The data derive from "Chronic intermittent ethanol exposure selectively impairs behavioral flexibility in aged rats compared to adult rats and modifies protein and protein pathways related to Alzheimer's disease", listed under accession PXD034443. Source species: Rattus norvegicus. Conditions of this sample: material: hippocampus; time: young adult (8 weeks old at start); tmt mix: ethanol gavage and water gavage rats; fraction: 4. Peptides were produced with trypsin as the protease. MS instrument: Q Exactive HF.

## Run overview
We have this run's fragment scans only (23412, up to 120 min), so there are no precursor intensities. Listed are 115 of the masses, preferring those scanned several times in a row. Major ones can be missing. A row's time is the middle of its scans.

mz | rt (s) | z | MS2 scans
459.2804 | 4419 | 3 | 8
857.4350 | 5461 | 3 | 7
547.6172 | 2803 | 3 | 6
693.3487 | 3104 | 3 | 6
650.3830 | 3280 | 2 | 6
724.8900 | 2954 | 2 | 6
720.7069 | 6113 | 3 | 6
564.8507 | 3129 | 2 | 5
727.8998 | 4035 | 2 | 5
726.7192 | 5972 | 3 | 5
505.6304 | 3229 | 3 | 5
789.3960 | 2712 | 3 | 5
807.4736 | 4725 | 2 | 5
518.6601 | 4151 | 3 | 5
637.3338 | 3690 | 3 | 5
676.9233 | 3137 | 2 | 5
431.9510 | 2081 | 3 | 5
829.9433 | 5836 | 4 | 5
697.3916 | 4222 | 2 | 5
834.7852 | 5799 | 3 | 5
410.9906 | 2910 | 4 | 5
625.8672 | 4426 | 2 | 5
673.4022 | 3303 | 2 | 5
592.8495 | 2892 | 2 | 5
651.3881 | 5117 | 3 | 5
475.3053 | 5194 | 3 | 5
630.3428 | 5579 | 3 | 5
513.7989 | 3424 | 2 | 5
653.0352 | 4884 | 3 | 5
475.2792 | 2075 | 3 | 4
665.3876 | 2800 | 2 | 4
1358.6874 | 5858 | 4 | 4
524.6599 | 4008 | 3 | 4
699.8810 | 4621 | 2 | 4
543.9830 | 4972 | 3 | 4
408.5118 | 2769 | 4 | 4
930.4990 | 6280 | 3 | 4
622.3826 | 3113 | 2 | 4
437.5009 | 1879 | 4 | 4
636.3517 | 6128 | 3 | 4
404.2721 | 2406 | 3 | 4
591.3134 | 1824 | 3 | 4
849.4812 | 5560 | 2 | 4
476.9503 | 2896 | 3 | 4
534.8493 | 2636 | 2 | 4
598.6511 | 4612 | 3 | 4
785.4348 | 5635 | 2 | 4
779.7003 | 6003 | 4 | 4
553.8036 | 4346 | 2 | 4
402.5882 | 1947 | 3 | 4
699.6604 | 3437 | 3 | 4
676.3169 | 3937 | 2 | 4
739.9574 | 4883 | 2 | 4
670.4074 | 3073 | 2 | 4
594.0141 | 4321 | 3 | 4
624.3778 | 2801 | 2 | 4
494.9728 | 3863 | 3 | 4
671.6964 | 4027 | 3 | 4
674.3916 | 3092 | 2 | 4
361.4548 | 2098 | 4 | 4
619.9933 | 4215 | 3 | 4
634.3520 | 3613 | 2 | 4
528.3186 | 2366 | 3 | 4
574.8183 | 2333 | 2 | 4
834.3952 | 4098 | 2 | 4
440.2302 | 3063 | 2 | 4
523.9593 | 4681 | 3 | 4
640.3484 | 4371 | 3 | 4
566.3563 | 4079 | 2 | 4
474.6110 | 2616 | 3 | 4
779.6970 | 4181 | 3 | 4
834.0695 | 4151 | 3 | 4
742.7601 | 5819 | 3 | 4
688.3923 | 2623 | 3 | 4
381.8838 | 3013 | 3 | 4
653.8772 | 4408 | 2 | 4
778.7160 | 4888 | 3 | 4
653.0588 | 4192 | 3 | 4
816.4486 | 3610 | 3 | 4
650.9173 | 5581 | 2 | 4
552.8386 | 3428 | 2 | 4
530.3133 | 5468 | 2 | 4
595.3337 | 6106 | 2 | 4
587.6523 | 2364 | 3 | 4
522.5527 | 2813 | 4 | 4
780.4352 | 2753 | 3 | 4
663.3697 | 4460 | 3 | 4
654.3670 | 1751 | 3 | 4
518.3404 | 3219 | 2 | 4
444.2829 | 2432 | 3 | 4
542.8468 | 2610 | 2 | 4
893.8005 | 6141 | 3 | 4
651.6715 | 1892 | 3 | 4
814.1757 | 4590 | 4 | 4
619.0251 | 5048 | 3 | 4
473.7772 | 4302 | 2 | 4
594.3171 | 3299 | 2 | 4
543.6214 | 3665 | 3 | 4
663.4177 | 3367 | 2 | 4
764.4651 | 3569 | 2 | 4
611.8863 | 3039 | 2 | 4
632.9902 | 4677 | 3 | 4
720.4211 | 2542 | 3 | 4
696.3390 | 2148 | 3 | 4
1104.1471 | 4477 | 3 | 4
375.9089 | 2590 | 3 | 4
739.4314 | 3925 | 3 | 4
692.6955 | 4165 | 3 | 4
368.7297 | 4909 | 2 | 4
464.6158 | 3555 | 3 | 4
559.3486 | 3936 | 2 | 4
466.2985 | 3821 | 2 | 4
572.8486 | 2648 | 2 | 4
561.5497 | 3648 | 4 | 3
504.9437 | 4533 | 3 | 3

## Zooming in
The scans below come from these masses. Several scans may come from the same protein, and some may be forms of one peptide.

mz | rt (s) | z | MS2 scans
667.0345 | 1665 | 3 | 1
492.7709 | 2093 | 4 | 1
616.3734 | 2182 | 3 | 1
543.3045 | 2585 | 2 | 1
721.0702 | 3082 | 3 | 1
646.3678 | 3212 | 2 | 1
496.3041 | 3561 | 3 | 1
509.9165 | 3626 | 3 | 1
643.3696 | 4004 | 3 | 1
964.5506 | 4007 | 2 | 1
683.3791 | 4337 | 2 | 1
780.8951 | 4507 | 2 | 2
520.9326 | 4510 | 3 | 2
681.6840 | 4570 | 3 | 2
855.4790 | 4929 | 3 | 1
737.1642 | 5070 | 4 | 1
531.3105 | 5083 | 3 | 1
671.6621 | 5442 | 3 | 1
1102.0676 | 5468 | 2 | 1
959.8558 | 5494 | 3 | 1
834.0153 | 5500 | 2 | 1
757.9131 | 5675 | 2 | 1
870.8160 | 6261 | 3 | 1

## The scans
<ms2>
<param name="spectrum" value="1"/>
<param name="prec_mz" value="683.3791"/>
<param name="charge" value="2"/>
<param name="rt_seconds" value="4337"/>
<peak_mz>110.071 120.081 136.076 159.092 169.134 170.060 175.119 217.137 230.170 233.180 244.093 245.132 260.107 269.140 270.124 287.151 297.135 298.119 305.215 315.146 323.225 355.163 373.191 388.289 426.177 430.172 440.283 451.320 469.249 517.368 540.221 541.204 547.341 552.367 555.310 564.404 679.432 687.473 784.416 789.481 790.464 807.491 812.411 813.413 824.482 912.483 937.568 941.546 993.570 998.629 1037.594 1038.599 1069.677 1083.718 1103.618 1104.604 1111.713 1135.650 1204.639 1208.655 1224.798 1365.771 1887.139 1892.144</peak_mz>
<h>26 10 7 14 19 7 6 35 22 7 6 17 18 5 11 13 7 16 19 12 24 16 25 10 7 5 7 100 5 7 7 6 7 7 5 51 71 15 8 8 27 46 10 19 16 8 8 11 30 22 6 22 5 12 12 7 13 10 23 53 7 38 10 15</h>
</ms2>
Peptide candidates:
* IMQWQDIK[TMTpro] (confidence 0.99)
Annotation: 159.092 is imm W; 217.137 is a2; 244.093 is QD internal; 245.132 is b2; 260.107 is MQ internal; 287.151 is QW-CO internal; 305.215 is intact tag; 315.146 is QW internal; 373.191 is b3; 430.172 is WQD internal; 451.320 is y1; 564.404 is y2; 679.432 is y3; 789.481 is y4-H2O; 790.464 is y4-NH3; 807.491 is y4; 993.570 is y5; 1103.618 is y6-H2O; 1104.604 is y6-NH3

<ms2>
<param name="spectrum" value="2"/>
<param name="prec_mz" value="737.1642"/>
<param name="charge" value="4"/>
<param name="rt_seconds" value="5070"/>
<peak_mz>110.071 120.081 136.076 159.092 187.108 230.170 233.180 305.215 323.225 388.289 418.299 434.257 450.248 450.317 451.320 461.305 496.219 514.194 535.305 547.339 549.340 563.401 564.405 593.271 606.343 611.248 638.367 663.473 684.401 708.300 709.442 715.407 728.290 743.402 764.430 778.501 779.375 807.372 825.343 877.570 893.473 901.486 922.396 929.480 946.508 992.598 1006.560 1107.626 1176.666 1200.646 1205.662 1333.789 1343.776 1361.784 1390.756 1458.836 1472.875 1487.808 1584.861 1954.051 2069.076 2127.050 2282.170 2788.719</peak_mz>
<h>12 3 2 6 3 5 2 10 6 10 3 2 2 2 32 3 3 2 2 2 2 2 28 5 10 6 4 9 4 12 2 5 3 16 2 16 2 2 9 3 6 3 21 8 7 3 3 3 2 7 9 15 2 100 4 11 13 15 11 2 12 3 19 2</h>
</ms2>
Peptide candidates:
* [TMTpro]-ETAHWK[TMTpro]PPPWN[Deamidated]DVDVLK[TMTpro] (confidence 0.99)
Annotation: 110.071 is imm H; 159.092 is imm W; 305.215 is intact tag; 434.257 is b1; 451.320 is y1; 496.219 is PPWN[Deamidated] internal; 514.194 is PWN[Deamidated]D internal; 535.305 is b2; 564.405 is y2; 593.271 is PPPWN[Deamidated] internal; 606.343 is b3; 611.248 is PPWN[Deamidated]D internal; 663.473 is y3; 708.300 is PPPWN[Deamidated]D internal; 715.407 is a4; 728.290 is PWN[Deamidated]DVD internal; 743.402 is b4; 778.501 is y4; 877.570 is y5; 901.486 is a5; 929.480 is b5; 992.598 is y6; 1107.626 is y7; 1333.789 is a6; 1343.776 is b6-H2O; 1361.784 is b6; 1390.756 is y9; 1458.836 is b7; 1487.808 is y10; 1584.861 is y11; 1954.051 is b11; 2069.076 is b12

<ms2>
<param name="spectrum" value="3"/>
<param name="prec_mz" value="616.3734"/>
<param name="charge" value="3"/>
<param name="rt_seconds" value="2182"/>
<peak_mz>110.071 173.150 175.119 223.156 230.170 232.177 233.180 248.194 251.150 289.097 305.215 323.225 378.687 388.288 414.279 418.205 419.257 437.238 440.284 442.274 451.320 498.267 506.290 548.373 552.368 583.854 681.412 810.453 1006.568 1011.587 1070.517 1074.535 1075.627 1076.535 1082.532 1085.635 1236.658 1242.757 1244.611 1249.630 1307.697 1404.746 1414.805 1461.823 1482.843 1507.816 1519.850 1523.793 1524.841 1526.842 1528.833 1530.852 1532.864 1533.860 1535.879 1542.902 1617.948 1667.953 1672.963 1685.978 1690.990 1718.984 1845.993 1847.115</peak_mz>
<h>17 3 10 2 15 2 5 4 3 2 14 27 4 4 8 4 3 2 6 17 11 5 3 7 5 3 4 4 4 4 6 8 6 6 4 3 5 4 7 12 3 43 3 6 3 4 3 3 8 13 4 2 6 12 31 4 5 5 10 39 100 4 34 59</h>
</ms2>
Peptide candidates:
* [TMTpro]-NSVK[TMTpro]EETK[TMTpro] (confidence 0.90)
Annotation: 305.215 is intact tag; 419.257 is b1; 451.320 is y1; 506.290 is b2; 552.368 is y2; 583.854 is b5 2+; 681.412 is y3; 810.453 is y4; 1242.757 is y5; 1847.115 is parent

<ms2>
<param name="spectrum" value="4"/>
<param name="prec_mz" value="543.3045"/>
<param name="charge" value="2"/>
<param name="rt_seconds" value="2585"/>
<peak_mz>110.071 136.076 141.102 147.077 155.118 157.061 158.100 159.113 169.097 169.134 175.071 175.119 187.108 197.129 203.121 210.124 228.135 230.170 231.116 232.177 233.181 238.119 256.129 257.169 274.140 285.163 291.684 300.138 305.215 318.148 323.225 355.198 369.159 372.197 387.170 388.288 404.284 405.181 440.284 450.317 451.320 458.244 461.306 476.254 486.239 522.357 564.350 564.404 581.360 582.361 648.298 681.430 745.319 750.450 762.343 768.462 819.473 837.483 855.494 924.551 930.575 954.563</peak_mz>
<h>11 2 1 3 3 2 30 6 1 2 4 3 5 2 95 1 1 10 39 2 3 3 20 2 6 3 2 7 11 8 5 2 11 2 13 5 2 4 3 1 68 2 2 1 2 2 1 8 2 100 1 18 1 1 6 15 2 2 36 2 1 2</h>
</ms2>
Peptide candidates:
* MVSSVMK[TMTpro] (confidence 0.99)
Annotation: 147.077 is SS-CO internal; 157.061 is SS-H2O internal; 159.113 is VS-CO internal; 169.097 is VS-H2O internal; 175.071 is SS internal; 187.108 is VS internal; 203.121 is a2; 231.116 is b2; 256.129 is VSS-H2O internal; 274.140 is VSS internal; 300.138 is b3-H2O; 305.215 is intact tag; 318.148 is b3; 387.170 is b4-H2O; 405.181 is b4; 451.320 is y1; 486.239 is b5-H2O; 564.350 is y2-H2O; 582.361 is y2; 681.430 is y3; 750.450 is y4-H2O; 768.462 is y4; 837.483 is y5-H2O; 855.494 is y5; 954.563 is y6

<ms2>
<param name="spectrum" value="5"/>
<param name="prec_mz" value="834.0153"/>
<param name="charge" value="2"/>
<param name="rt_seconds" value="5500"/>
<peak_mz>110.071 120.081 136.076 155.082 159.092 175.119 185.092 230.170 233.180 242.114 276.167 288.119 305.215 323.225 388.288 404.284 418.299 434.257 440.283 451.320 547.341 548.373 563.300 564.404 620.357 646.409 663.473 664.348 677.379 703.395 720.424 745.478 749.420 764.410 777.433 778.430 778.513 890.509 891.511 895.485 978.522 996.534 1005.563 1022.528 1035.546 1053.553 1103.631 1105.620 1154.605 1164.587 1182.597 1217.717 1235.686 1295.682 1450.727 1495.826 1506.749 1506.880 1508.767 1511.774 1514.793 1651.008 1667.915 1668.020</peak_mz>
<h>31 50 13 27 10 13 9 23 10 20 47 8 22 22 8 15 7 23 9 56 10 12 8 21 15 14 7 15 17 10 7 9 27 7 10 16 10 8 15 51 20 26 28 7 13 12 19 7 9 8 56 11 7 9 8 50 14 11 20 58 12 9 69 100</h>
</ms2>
Peptide candidates:
* [TMTpro]-EETLLNVIK[TMTpro] (confidence 0.90)
Annotation: 305.215 is intact tag; 434.257 is b1; 451.320 is y1; 563.300 is b2; 564.404 is y2; 663.473 is y3; 664.348 is b3; 777.433 is b4; 890.509 is b5; 1103.631 is b7

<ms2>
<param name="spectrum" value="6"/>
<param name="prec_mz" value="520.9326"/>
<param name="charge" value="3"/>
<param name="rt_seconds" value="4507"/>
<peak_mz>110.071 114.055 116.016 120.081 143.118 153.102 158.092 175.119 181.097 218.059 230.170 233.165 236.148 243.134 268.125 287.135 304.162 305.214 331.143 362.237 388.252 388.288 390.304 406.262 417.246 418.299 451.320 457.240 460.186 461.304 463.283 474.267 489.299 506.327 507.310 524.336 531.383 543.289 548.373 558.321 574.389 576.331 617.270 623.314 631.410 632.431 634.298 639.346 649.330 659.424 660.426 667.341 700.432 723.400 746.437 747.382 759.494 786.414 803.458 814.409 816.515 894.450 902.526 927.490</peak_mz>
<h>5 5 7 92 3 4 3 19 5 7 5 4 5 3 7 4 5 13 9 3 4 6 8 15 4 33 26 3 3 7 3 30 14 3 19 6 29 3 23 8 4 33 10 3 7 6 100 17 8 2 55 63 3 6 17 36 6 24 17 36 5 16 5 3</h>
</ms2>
Peptide candidates:
* [TMTpro]-TTC[Carbamidomethyl]FIC[Carbamidomethyl]GLER (confidence 0.99)
Annotation: 120.081 is imm F; 158.092 is y1-NH3; 175.119 is y1; 218.059 is C[Carbamidomethyl]G internal; 243.134 is LE internal; 287.135 is y2-NH3; 304.162 is y2; 305.214 is intact tag; 331.143 is IC[Carbamidomethyl]G internal; 406.262 is b1; 417.246 is y3; 457.240 is y4-NH3; 460.186 is C[Carbamidomethyl]GLE internal; 474.267 is y4; 489.299 is b2-H2O; 507.310 is b2; 617.270 is y5-NH3; 634.298 is y5; 639.346 is a3; 649.330 is b3-H2O; 667.341 is b3; 747.382 is y6; 786.414 is a4; 814.409 is b4; 894.450 is y7; 927.490 is b5

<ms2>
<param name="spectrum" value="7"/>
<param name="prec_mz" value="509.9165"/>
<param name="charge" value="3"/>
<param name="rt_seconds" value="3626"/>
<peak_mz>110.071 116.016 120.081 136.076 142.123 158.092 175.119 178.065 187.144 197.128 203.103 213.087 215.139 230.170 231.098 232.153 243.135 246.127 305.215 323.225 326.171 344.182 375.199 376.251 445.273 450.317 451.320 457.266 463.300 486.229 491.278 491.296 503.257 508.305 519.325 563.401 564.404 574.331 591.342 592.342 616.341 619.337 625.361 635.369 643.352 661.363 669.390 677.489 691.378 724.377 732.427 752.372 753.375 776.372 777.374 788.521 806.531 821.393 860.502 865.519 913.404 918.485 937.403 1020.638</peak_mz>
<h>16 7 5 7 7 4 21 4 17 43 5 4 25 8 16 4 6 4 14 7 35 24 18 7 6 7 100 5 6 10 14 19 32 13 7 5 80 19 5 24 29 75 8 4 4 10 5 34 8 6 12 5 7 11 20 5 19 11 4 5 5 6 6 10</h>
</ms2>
Peptide candidates:
* [TMTpro]-WTC[Carbamidomethyl]C[Carbamidomethyl]LQAER (confidence 0.99)
Annotation: 158.092 is y1-NH3; 175.119 is y1; 305.215 is intact tag; 375.199 is y3; 463.300 is a1; 486.229 is y4-NH3; 491.296 is b1; 503.257 is y4; 574.331 is b2-H2O; 592.342 is b2; 616.341 is y5; 724.377 is a3; 752.372 is b3; 776.372 is y6

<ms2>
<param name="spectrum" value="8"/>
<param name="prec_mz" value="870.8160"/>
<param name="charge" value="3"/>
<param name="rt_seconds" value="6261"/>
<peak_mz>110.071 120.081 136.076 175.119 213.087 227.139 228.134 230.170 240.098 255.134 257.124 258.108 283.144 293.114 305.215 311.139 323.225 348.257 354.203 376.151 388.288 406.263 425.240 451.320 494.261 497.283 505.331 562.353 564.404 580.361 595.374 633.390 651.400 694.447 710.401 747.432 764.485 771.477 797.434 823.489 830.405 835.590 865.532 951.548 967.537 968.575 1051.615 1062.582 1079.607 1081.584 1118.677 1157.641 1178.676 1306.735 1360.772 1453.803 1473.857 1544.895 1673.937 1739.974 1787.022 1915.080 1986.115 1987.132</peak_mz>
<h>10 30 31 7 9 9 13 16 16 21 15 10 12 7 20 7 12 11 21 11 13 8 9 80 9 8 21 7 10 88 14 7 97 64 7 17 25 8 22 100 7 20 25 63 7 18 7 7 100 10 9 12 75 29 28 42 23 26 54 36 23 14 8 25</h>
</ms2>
Peptide candidates:
* [TMTpro]-LYLEQQVQFYETIAEK[TMTpro] (confidence 0.99)
Annotation: 120.081 is imm F; 136.076 is imm Y; 228.134 is QV internal; 240.098 is EQ-H2O internal; 257.124 is QQ internal; 258.108 is EQ internal; 283.144 is FY-CO internal; 293.114 is YE internal; 305.215 is intact tag; 311.139 is FY internal; 451.320 is y1; 562.353 is y2-H2O; 580.361 is y2; 633.390 is y3-H2O; 651.400 is y3; 694.447 is b3; 764.485 is y4; 823.489 is b4; 865.532 is y5; 951.548 is b5; 1051.615 is a6; 1062.582 is b6-NH3; 1079.607 is b6; 1157.641 is y7; 1178.676 is b7; 1306.735 is b8; 1453.803 is b9

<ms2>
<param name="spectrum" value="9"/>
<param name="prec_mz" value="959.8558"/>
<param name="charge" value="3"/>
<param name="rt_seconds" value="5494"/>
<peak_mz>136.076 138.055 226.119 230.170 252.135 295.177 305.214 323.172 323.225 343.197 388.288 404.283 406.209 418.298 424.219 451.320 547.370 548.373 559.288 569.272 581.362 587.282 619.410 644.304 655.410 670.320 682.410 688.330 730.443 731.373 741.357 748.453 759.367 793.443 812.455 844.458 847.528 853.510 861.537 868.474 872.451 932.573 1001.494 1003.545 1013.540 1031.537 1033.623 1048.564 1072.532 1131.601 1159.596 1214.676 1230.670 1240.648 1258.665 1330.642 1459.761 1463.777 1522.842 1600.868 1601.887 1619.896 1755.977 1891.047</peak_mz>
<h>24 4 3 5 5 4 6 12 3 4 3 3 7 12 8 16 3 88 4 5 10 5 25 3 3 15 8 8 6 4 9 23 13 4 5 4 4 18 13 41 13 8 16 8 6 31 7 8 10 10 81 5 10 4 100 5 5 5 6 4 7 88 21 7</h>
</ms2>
Peptide candidates:
* [TMTpro]-LYTEGYQVPPGATYTAIEAPK[TMTpro] (confidence 0.99)
Annotation: 136.076 is imm Y; 226.119 is PGA internal; 252.135 is PPG internal; 305.214 is intact tag; 323.172 is PPGA internal; 418.298 is b1; 424.219 is PPGAT internal; 451.320 is y1; 548.373 is y2; 581.362 is b2; 587.282 is PPGATY internal; 619.410 is y3; 682.410 is b3; 730.443 is y4-H2O; 748.453 is y4; 793.443 is b4-H2O; 861.537 is y5; 868.474 is b5; 932.573 is y6; 1003.545 is a6; 1031.537 is b6; 1033.623 is y7; 1131.601 is a7; 1159.596 is b7; 1230.670 is a8; 1240.648 is b8-H2O; 1258.665 is b8; 1522.842 is y12; 1601.887 is y13-H2O; 1619.896 is y13

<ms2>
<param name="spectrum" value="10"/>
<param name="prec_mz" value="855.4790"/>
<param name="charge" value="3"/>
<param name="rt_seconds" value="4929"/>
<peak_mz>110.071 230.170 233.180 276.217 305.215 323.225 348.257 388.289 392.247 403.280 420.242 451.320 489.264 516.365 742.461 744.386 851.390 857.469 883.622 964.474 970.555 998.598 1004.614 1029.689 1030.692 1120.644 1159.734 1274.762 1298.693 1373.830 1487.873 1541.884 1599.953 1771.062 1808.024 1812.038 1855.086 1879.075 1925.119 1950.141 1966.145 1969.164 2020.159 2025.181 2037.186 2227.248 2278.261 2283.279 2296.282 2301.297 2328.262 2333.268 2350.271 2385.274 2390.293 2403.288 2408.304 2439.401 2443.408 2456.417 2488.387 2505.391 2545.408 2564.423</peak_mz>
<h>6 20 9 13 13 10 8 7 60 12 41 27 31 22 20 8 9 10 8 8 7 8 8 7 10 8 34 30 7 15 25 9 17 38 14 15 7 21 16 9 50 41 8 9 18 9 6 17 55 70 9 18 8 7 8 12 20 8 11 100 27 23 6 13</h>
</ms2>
Peptide candidates:
* [TMTpro]-DC[Carbamidomethyl]P[Oxidation]TGILNVDEFK[TMTpro]K[TMTpro] (confidence 0.70)
Annotation: 305.215 is intact tag; 392.247 is a1; 420.242 is b1; 451.320 is y1; 851.390 is b5; 883.622 is y2; 964.474 is b6; 1030.692 is y3; 1159.734 is y4; 1274.762 is y5; 1373.830 is y6; 1487.873 is y7; 1771.062 is y10; 1855.086 is y11-NH3; 2564.423 is parent

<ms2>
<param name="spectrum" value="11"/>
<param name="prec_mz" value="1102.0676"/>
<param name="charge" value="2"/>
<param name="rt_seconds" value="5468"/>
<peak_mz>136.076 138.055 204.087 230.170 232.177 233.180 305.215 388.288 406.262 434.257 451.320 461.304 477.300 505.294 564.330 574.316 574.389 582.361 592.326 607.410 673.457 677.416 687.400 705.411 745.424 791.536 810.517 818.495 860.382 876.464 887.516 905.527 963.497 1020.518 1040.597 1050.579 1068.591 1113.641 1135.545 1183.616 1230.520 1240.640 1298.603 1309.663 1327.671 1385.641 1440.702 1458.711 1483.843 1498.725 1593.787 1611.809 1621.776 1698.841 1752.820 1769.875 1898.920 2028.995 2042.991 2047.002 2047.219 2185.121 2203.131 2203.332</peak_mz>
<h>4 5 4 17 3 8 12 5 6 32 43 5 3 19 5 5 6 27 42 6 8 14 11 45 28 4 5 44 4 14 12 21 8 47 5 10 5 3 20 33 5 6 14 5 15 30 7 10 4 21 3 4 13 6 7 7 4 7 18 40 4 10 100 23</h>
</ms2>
Peptide candidates:
* [TMTpro]-EASILSYDGSMYMK[TMTpro] (confidence 0.99)
Annotation: 136.076 is imm Y; 305.215 is intact tag; 406.262 is a1; 434.257 is b1; 451.320 is y1; 477.300 is a2; 505.294 is b2; 564.330 is a3; 574.316 is b3-H2O; 582.361 is y2; 592.326 is b3; 677.416 is a4; 687.400 is b4-H2O; 705.411 is b4; 745.424 is y3; 818.495 is b5; 876.464 is y4; 887.516 is b6-H2O; 905.527 is b6; 963.497 is y5; 1020.518 is y6; 1040.597 is a7; 1050.579 is b7-H2O; 1068.591 is b7; 1135.545 is y7; 1183.616 is b8; 1240.640 is b9; 1298.603 is y8; 1309.663 is b10-H2O; 1327.671 is b10; 1385.641 is y9; 1440.702 is b11-H2O; 1458.711 is b11; 1498.725 is y10; 1593.787 is y11-H2O; 1611.809 is y11; 1621.776 is b12; 1698.841 is y12; 1752.820 is b13; 1769.875 is y13; 2203.131 is parent

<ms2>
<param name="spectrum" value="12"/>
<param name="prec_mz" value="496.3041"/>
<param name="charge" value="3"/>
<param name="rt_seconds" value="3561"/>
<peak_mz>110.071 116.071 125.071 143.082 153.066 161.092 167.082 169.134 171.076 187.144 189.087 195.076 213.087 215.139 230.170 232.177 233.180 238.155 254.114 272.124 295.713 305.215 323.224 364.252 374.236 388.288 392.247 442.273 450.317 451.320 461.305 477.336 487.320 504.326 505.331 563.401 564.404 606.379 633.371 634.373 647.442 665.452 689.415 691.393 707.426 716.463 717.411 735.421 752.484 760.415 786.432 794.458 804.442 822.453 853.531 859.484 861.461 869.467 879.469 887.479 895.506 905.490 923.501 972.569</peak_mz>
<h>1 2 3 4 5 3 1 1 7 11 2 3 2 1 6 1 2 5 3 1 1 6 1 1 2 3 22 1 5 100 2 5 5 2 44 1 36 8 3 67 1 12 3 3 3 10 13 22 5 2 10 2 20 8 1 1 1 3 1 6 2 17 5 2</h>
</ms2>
Peptide candidates:
* [TMTpro]-SLETSTIK[TMTpro] (confidence 0.99)
Annotation: 161.092 is TS-CO internal; 171.076 is TS-H2O internal; 187.144 is TI-CO internal; 189.087 is TS internal; 215.139 is TI internal; 305.215 is intact tag; 364.252 is a1; 392.247 is b1; 451.320 is y1; 477.336 is a2; 487.320 is b2-H2O; 505.331 is b2; 564.404 is y2; 606.379 is a3; 634.373 is b3; 647.442 is y3-H2O; 665.452 is y3; 707.426 is a4; 717.411 is b4-H2O; 735.421 is b4; 752.484 is y4; 794.458 is a5; 804.442 is b5-H2O; 822.453 is b5; 853.531 is y5; 895.506 is a6; 905.490 is b6-H2O; 923.501 is b6

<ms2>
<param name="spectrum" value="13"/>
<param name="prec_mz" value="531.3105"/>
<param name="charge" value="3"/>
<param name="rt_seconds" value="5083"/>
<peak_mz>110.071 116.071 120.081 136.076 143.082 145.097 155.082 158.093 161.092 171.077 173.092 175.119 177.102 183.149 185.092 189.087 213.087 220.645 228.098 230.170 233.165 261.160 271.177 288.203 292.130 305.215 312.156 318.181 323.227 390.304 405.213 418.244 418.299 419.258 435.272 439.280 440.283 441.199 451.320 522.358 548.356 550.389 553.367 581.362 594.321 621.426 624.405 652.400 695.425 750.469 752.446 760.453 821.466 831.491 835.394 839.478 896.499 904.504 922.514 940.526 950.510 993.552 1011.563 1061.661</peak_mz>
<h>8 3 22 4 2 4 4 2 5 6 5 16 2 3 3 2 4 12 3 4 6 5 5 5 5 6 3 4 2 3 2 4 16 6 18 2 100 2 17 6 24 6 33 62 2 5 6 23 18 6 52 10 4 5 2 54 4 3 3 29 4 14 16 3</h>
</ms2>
Peptide candidates:
* [TMTpro]-YLATSGFLFLR (confidence 0.98)
Annotation: 120.081 is imm F; 136.076 is imm Y; 145.097 is AT-CO internal; 155.082 is AT-H2O internal; 158.093 is y1-NH3; 161.092 is TS-CO internal; 171.077 is TS-H2O internal; 173.092 is AT internal; 175.119 is y1; 189.087 is TS internal; 233.165 is FL-CO internal; 261.160 is FL internal; 271.177 is y2-NH3; 288.203 is y2; 292.130 is SGF internal; 305.215 is intact tag; 318.181 is GFL internal; 405.213 is SGFL internal; 418.244 is y3-NH3; 435.272 is y3; 440.283 is a1; 548.356 is y4; 553.367 is a2; 581.362 is b2; 624.405 is a3; 652.400 is b3; 695.425 is y5; 752.446 is y6; 821.466 is y7-H2O; 839.478 is y7; 922.514 is y8-H2O; 940.526 is y8; 993.552 is y9-H2O; 1011.563 is y9

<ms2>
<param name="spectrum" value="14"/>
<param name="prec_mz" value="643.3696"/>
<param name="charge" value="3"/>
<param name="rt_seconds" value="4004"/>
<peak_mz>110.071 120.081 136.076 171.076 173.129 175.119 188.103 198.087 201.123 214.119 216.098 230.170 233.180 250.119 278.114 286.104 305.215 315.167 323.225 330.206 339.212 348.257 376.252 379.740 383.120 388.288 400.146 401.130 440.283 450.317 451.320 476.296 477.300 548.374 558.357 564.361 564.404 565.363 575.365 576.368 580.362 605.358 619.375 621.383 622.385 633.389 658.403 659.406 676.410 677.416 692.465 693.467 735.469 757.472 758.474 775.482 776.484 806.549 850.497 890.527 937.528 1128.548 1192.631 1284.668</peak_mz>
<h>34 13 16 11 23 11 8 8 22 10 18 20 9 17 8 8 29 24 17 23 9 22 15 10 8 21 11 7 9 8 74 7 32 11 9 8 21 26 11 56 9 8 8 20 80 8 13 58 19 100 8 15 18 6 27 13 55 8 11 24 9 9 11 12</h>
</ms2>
Peptide candidates:
* [TMTpro]-ATVTVNTSDLGNK[TMTpro] (confidence 0.99)
Annotation: 173.129 is TV-CO internal; 188.103 is NT-CO internal; 198.087 is NT-H2O internal; 201.123 is TV internal; 214.119 is VN internal; 216.098 is NT internal; 305.215 is intact tag; 315.167 is TVN internal; 348.257 is a1; 376.252 is b1; 451.320 is y1; 477.300 is b2; 548.374 is a3; 558.357 is b3-H2O; 565.363 is y2; 576.368 is b3; 605.358 is y3-NH3; 622.385 is y3; 659.406 is b4-H2O; 677.416 is b4; 735.469 is y4; 758.474 is b5-H2O; 776.484 is b5; 850.497 is y5; 890.527 is b6; 937.528 is y6

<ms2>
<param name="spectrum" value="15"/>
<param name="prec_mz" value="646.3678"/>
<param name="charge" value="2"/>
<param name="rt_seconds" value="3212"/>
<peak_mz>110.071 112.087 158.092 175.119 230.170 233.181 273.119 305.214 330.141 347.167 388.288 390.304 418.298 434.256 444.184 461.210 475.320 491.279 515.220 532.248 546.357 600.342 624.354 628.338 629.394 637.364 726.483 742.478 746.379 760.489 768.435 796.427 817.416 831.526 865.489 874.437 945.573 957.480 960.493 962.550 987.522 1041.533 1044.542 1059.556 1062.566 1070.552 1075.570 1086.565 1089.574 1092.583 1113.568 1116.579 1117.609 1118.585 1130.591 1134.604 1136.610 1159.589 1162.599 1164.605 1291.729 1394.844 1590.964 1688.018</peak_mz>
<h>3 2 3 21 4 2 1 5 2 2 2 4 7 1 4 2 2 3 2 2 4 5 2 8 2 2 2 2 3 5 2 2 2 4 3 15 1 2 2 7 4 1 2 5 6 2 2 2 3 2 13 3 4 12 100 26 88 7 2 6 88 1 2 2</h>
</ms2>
Peptide candidates:
* [TMTpro]-LGATLANGDR (confidence 0.99)
Annotation: 112.087 is imm R-NH3; 158.092 is y1-NH3; 175.119 is y1; 273.119 is y2-NH3; 305.214 is intact tag; 330.141 is y3-NH3; 347.167 is y3; 390.304 is a1; 418.298 is b1; 444.184 is y4-NH3; 461.210 is y4; 475.320 is b2; 515.220 is y5-NH3; 532.248 is y5; 546.357 is b3; 629.394 is b4-H2O; 637.364 is parent-H2O 2+; 742.478 is b5-H2O; 746.379 is y7; 760.489 is b5; 817.416 is y8; 831.526 is b6; 874.437 is y9; 945.573 is b7; 1117.609 is b9; 1291.729 is parent
Looks chimeric with: [TMTpro]-EGHPAPPPVK[TMTpro]PPPSPVNVR/4 at m/z 645.88, with 491.279 is b2; 628.338 is b3; 768.435 is y7; 796.427 is b5; 865.489 is y8; 1394.844 is y10; 1590.964 is y12; 1688.018 is y13

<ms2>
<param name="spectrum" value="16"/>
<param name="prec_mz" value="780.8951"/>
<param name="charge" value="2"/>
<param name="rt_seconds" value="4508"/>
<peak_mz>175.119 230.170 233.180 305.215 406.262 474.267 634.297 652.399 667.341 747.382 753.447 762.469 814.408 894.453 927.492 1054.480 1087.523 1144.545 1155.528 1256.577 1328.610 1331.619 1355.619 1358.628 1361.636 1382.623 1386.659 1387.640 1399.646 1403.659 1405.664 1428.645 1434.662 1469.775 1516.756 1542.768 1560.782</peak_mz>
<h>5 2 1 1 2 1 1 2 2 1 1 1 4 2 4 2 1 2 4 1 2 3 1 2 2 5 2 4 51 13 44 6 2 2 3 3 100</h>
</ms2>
The same neutral mass as scan 6, in a different charge state and at about the same time. The peaks in common include scan 6's b3, b4, b5, y1, y4, y5, y6 and y7.
Peptide candidates:
* [TMTpro]-TTC[Carbamidomethyl]FIC[Carbamidomethyl]GLER (confidence 0.90)
Annotation: 175.119 is y1; 305.215 is intact tag; 406.262 is b1; 474.267 is y4; 634.297 is y5; 667.341 is b3; 747.382 is y6; 814.408 is b4; 894.453 is y7; 927.492 is b5; 1054.480 is y8; 1087.523 is b6; 1144.545 is b7; 1155.528 is y9; 1386.659 is b9; 1560.782 is parent

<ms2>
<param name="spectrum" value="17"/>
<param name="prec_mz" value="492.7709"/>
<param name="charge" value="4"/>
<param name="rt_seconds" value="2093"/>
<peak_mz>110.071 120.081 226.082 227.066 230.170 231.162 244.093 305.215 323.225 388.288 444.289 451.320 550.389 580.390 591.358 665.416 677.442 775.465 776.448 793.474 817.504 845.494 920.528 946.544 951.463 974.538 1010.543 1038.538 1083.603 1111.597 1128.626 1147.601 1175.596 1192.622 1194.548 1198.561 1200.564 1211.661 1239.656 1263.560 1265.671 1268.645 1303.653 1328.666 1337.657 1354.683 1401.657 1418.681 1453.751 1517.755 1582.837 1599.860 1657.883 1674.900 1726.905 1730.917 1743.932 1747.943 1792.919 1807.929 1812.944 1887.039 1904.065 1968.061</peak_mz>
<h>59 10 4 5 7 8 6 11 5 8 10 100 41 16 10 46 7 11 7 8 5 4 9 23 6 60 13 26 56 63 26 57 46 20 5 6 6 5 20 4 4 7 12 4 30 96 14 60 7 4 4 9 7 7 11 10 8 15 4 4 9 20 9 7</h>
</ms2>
Peptide candidates:
* [TMTpro]-RFPGM[Oxidation]EHQDVK[TMTpro] (confidence 0.99)
Annotation: 110.071 is imm H; 120.081 is imm F; 231.162 is b1 2+; 244.093 is QD internal; 305.215 is intact tag; 451.320 is y1; 550.389 is y2; 580.390 is a2; 591.358 is b2-NH3; 665.416 is y3; 677.442 is a3; 775.465 is y4-H2O; 776.448 is y4-NH3; 793.474 is y4; 845.494 is b5-CH4SO; 974.538 is b6-CH4SO; 1010.543 is a6; 1038.538 is b6; 1111.597 is b7-CH4SO; 1147.601 is a7; 1175.596 is b7; 1239.656 is b8-CH4SO; 1303.653 is b8; 1354.683 is b9-CH4SO; 1401.657 is b9-NH3; 1418.681 is b9; 1453.751 is b10-CH4SO; 1517.755 is b10; 1968.061 is parent

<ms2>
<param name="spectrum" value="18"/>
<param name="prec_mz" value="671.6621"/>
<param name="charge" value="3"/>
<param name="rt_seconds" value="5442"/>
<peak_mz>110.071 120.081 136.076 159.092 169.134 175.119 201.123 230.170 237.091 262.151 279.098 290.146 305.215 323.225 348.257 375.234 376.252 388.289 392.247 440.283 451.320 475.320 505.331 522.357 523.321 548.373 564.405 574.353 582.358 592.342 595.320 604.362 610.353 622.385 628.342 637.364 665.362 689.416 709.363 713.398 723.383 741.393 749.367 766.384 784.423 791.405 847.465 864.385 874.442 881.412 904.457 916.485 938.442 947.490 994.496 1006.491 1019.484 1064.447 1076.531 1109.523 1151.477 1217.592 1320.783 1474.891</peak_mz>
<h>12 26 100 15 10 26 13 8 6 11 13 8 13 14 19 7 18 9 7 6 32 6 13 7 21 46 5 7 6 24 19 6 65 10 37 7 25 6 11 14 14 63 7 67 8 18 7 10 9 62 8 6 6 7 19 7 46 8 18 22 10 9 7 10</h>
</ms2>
Peptide candidates:
* [TMTpro]-AFSMYDLDGNGYISR (confidence 0.99)
Annotation: 120.081 is imm F; 136.076 is imm Y; 175.119 is y1; 201.123 is IS internal; 262.151 is y2; 279.098 is YD internal; 305.215 is intact tag; 348.257 is a1; 375.234 is y3; 376.252 is b1; 523.321 is b2; 582.358 is a3; 592.342 is b3-H2O; 595.320 is y5; 610.353 is b3; 709.363 is y6; 713.398 is a4; 723.383 is b4-H2O; 741.393 is b4; 766.384 is y7; 864.385 is y8-NH3; 881.412 is y8; 904.457 is b5; 994.496 is y9; 1019.484 is b6; 1109.523 is y10

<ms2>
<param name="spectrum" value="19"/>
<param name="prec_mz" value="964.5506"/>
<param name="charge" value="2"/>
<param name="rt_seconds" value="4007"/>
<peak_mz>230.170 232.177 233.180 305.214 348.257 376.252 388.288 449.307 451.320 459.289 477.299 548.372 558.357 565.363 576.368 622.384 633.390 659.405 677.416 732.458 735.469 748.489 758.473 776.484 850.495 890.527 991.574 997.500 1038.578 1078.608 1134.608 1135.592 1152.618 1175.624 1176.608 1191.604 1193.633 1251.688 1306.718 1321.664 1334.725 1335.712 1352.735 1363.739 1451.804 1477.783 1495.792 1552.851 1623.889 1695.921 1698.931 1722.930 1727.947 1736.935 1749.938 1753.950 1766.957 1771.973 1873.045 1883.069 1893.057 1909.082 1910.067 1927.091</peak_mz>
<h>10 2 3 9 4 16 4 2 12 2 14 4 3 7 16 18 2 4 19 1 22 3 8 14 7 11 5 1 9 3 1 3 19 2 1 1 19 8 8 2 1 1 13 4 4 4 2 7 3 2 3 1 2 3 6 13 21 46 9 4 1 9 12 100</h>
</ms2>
The same neutral mass as scan 14, in a different charge state and at about the same time. Shared peaks include scan 14's b4, b5, b6, y1, y2, y3, y4 and y5.
Peptide candidates:
* [TMTpro]-ATVTVNTSDLGNK[TMTpro] (confidence 0.99)
Annotation: 305.214 is intact tag; 348.257 is a1; 376.252 is b1; 449.307 is a2; 451.320 is y1; 459.289 is b2-H2O; 477.299 is b2; 548.372 is a3; 558.357 is b3-H2O; 565.363 is y2; 576.368 is b3; 622.384 is y3; 659.405 is b4-H2O; 677.416 is b4; 735.469 is y4; 748.489 is a5; 758.473 is b5-H2O; 776.484 is b5; 850.495 is y5; 890.527 is b6; 991.574 is b7; 1038.578 is y7; 1078.608 is b8; 1134.608 is y8-H2O; 1135.592 is y8-NH3; 1152.618 is y8; 1175.624 is b9-H2O; 1176.608 is b9-NH3; 1193.633 is b9; 1251.688 is y9; 1306.718 is b10; 1334.725 is y10-H2O; 1335.712 is y10-NH3; 1352.735 is y10; 1363.739 is b11; 1451.804 is y11; 1477.783 is b12; 1552.851 is y12

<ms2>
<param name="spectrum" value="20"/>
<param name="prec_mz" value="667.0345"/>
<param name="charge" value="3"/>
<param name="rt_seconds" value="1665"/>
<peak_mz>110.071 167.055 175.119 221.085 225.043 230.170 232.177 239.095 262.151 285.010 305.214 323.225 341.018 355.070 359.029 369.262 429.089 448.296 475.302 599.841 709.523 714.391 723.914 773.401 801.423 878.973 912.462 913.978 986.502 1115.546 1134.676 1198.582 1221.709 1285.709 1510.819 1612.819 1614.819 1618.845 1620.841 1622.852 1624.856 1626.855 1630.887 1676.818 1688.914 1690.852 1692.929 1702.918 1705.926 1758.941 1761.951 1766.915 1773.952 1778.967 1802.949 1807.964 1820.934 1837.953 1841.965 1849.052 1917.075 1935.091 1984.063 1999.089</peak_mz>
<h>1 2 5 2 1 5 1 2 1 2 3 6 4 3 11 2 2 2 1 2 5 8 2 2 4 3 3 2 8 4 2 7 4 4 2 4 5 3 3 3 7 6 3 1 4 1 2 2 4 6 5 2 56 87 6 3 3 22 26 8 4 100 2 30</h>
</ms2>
Peptide candidates:
* [TMTpro]-K[TMTpro]M[Oxidation]EGQSPQQVSR (confidence 0.90)
Annotation: 175.119 is y1; 262.151 is y2; 305.214 is intact tag; 369.262 is b1 2+; 599.841 is b5 2+; 709.523 is a1; 714.391 is y6; 801.423 is y7; 912.462 is y8-NH3; 986.502 is y9; 1115.546 is y10; 1134.676 is b5-CH4SO; 1198.582 is y11-CH4SO; 1221.709 is b6-CH4SO; 1285.709 is b6; 1510.819 is b8; 1807.964 is b11-NH3; 1999.089 is parent

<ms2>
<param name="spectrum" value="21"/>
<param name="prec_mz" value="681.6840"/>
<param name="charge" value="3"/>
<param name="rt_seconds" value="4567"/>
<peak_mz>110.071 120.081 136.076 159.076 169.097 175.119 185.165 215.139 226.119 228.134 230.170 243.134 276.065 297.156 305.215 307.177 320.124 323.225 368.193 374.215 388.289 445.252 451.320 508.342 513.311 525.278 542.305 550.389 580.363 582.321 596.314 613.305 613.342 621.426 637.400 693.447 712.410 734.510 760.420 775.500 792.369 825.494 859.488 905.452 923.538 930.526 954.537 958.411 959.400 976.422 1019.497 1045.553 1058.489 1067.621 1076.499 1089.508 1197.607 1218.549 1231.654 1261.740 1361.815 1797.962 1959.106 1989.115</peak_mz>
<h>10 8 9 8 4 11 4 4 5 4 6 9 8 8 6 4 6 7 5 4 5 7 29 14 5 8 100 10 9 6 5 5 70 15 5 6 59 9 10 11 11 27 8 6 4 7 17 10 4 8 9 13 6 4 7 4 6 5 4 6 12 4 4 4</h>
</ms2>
Peptide candidates:
* SALNSESASELELVAPAQAR (confidence 0.99)
Annotation: 159.076 is b2; 169.097 is AP internal; 175.119 is y1; 215.139 is EL-CO internal; 228.134 is LN internal; 243.134 is EL internal; 297.156 is PAQ internal; 307.177 is y6 2+; 368.193 is b4-H2O; 374.215 is y3; 445.252 is y4; 525.278 is y5-NH3; 542.305 is y5; 596.314 is y6-NH3; 613.342 is y6; 712.410 is y7; 825.494 is y8; 954.537 is y9; 958.411 is b10-H2O; 959.400 is b10-NH3; 976.422 is b10; 1067.621 is y10; 1089.508 is b11; 1218.549 is b12

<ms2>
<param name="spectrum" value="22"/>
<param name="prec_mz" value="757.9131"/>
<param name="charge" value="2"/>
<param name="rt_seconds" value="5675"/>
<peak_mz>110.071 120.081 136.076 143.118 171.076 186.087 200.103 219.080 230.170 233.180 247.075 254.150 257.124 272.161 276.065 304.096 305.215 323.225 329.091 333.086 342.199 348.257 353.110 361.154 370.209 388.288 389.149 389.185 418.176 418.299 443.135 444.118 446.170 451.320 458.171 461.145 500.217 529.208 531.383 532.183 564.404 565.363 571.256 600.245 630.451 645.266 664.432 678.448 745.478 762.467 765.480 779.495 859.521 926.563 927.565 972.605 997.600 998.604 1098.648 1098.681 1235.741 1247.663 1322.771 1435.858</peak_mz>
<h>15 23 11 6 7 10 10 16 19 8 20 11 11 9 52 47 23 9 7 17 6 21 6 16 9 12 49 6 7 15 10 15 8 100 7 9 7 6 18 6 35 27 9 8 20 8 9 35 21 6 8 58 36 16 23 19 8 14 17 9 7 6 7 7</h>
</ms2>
Peptide candidates:
* DMGLTAFTNLK[TMTpro] (confidence 0.99)
Annotation: 120.081 is imm F; 219.080 is a2; 247.075 is b2; 254.150 is GLT-H2O internal; 272.161 is GLT internal; 304.096 is b3; 305.215 is intact tag; 451.320 is y1; 500.217 is b5-H2O; 564.404 is y2; 571.256 is b6-H2O; 678.448 is y3; 762.467 is y4-NH3; 779.495 is y4; 926.563 is y5; 997.600 is y6; 1098.648 is y7

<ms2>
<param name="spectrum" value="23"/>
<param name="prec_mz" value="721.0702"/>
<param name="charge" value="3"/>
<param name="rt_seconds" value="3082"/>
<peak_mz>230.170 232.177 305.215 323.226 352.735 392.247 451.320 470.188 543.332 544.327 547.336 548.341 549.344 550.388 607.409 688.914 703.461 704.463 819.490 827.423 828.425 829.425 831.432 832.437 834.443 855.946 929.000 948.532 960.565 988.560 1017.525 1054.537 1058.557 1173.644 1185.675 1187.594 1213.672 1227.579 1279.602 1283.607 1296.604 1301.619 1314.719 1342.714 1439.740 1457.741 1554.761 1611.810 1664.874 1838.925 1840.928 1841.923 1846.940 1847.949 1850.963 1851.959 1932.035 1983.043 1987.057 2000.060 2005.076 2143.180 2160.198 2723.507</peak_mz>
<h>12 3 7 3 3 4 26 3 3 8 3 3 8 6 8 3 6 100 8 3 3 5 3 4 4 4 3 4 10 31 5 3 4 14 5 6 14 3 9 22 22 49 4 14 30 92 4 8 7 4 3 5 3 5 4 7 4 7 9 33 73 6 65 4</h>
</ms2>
Peptide candidates: no confident match

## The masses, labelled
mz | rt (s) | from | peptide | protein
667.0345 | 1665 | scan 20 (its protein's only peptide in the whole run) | [TMTpro]-K[TMTpro]M[Oxidation]EGQSPQQVSR | Tax1bp1 (rests on one peptide)
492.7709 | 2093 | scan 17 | [TMTpro]-RFPGM[Oxidation]EHQDVK[TMTpro] | Rasal1
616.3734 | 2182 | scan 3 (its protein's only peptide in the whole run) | [TMTpro]-NSVK[TMTpro]EETK[TMTpro] | Hspa14 (rests on one peptide)
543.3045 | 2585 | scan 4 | MVSSVMK[TMTpro] | Hpca (or a close relative)
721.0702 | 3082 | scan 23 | unknown | -
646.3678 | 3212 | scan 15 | [TMTpro]-LGATLANGDR | Pex5l
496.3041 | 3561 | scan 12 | [TMTpro]-SLETSTIK[TMTpro] | Rasal1
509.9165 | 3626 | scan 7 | [TMTpro]-WTC[Carbamidomethyl]C[Carbamidomethyl]LQAER | Rasal1
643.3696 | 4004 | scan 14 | [TMTpro]-ATVTVNTSDLGNK[TMTpro] | Itpr1
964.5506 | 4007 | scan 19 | [TMTpro]-ATVTVNTSDLGNK[TMTpro] | Itpr1
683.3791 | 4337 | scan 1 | IMQWQDIK[TMTpro] | Mug1
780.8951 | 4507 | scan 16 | [TMTpro]-TTC[Carbamidomethyl]FIC[Carbamidomethyl]GLER | Itpr1 (or a close relative)
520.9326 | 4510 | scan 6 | [TMTpro]-TTC[Carbamidomethyl]FIC[Carbamidomethyl]GLER | Itpr1 (or a close relative)
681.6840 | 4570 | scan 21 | SALNSESASELELVAPAQAR | Pex5l
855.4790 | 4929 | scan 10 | [TMTpro]-DC[Carbamidomethyl]P[Oxidation]TGILNVDEFK[TMTpro]K[TMTpro] (uncertain) | Hpca, if the peptide is right
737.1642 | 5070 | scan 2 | [TMTpro]-ETAHWK[TMTpro]PPPWN[Deamidated]DVDVLK[TMTpro] | Ndufs2
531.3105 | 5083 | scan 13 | [TMTpro]-YLATSGFLFLR | Rasal1
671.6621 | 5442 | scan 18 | [TMTpro]-AFSMYDLDGNGYISR | Hpca (or a close relative)
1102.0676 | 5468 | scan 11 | [TMTpro]-EASILSYDGSMYMK[TMTpro] | Nrxn3
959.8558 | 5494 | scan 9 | [TMTpro]-LYTEGYQVPPGATYTAIEAPK[TMTpro] | Ndufs2
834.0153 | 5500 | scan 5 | [TMTpro]-EETLLNVIK[TMTpro] | Itpr1 (or a close relative)
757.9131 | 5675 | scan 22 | DMGLTAFTNLK[TMTpro] | Mug1 (or a close relative)
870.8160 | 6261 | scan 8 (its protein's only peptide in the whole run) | [TMTpro]-LYLEQQVQFYETIAEK[TMTpro] | Snx9 (rests on one peptide)

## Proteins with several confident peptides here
- Scans 1 and 22: 2 peptides of Murinoglobulin-1 (Mug1, Q03626). These scans cover residues 175-182 and 672-682 of its 1487 residues. 1 of the peptides could also come from a close relative.
- Scans 2 and 9: 2 peptides of NADH dehydrogenase [ubiquinone] iron-sulfur protein 2, mitochondrial (Ndufs2, Q641Y2). These scans cover residues 57-73 and 384-404 of its 463 residues.
- Scans 4 and 18: 2 peptides of Neuron-specific calcium-binding protein hippocalcin (Hpca, P84076). These scans cover residues 104-118 and 131-137 of its 193 residues. Each could also come from a close relative. Scan 10 may belong here too.
- Scans 5, 6, 14, 16 and 19: 3 peptides of Inositol 1,4,5-trisphosphate-gated calcium channel ITPR1 (Itpr1, P29994). These scans cover residues 1873-1885, 2424-2432 and 2609-2618 of its 2750 residues. 2 of the peptides could also come from a close relative.
- Scans 7, 12, 13 and 17: 4 peptides of RAS protein activator like 1 (Rasal1, D3ZHY9). These scans cover residues 166-173, 450-471 and 691-699 of its 801 residues.
- Scans 15 and 21: 2 peptides of PEX5-related protein (Pex5l, Q925N3). These scans cover residues 201-220 and 490-499 of its 602 residues.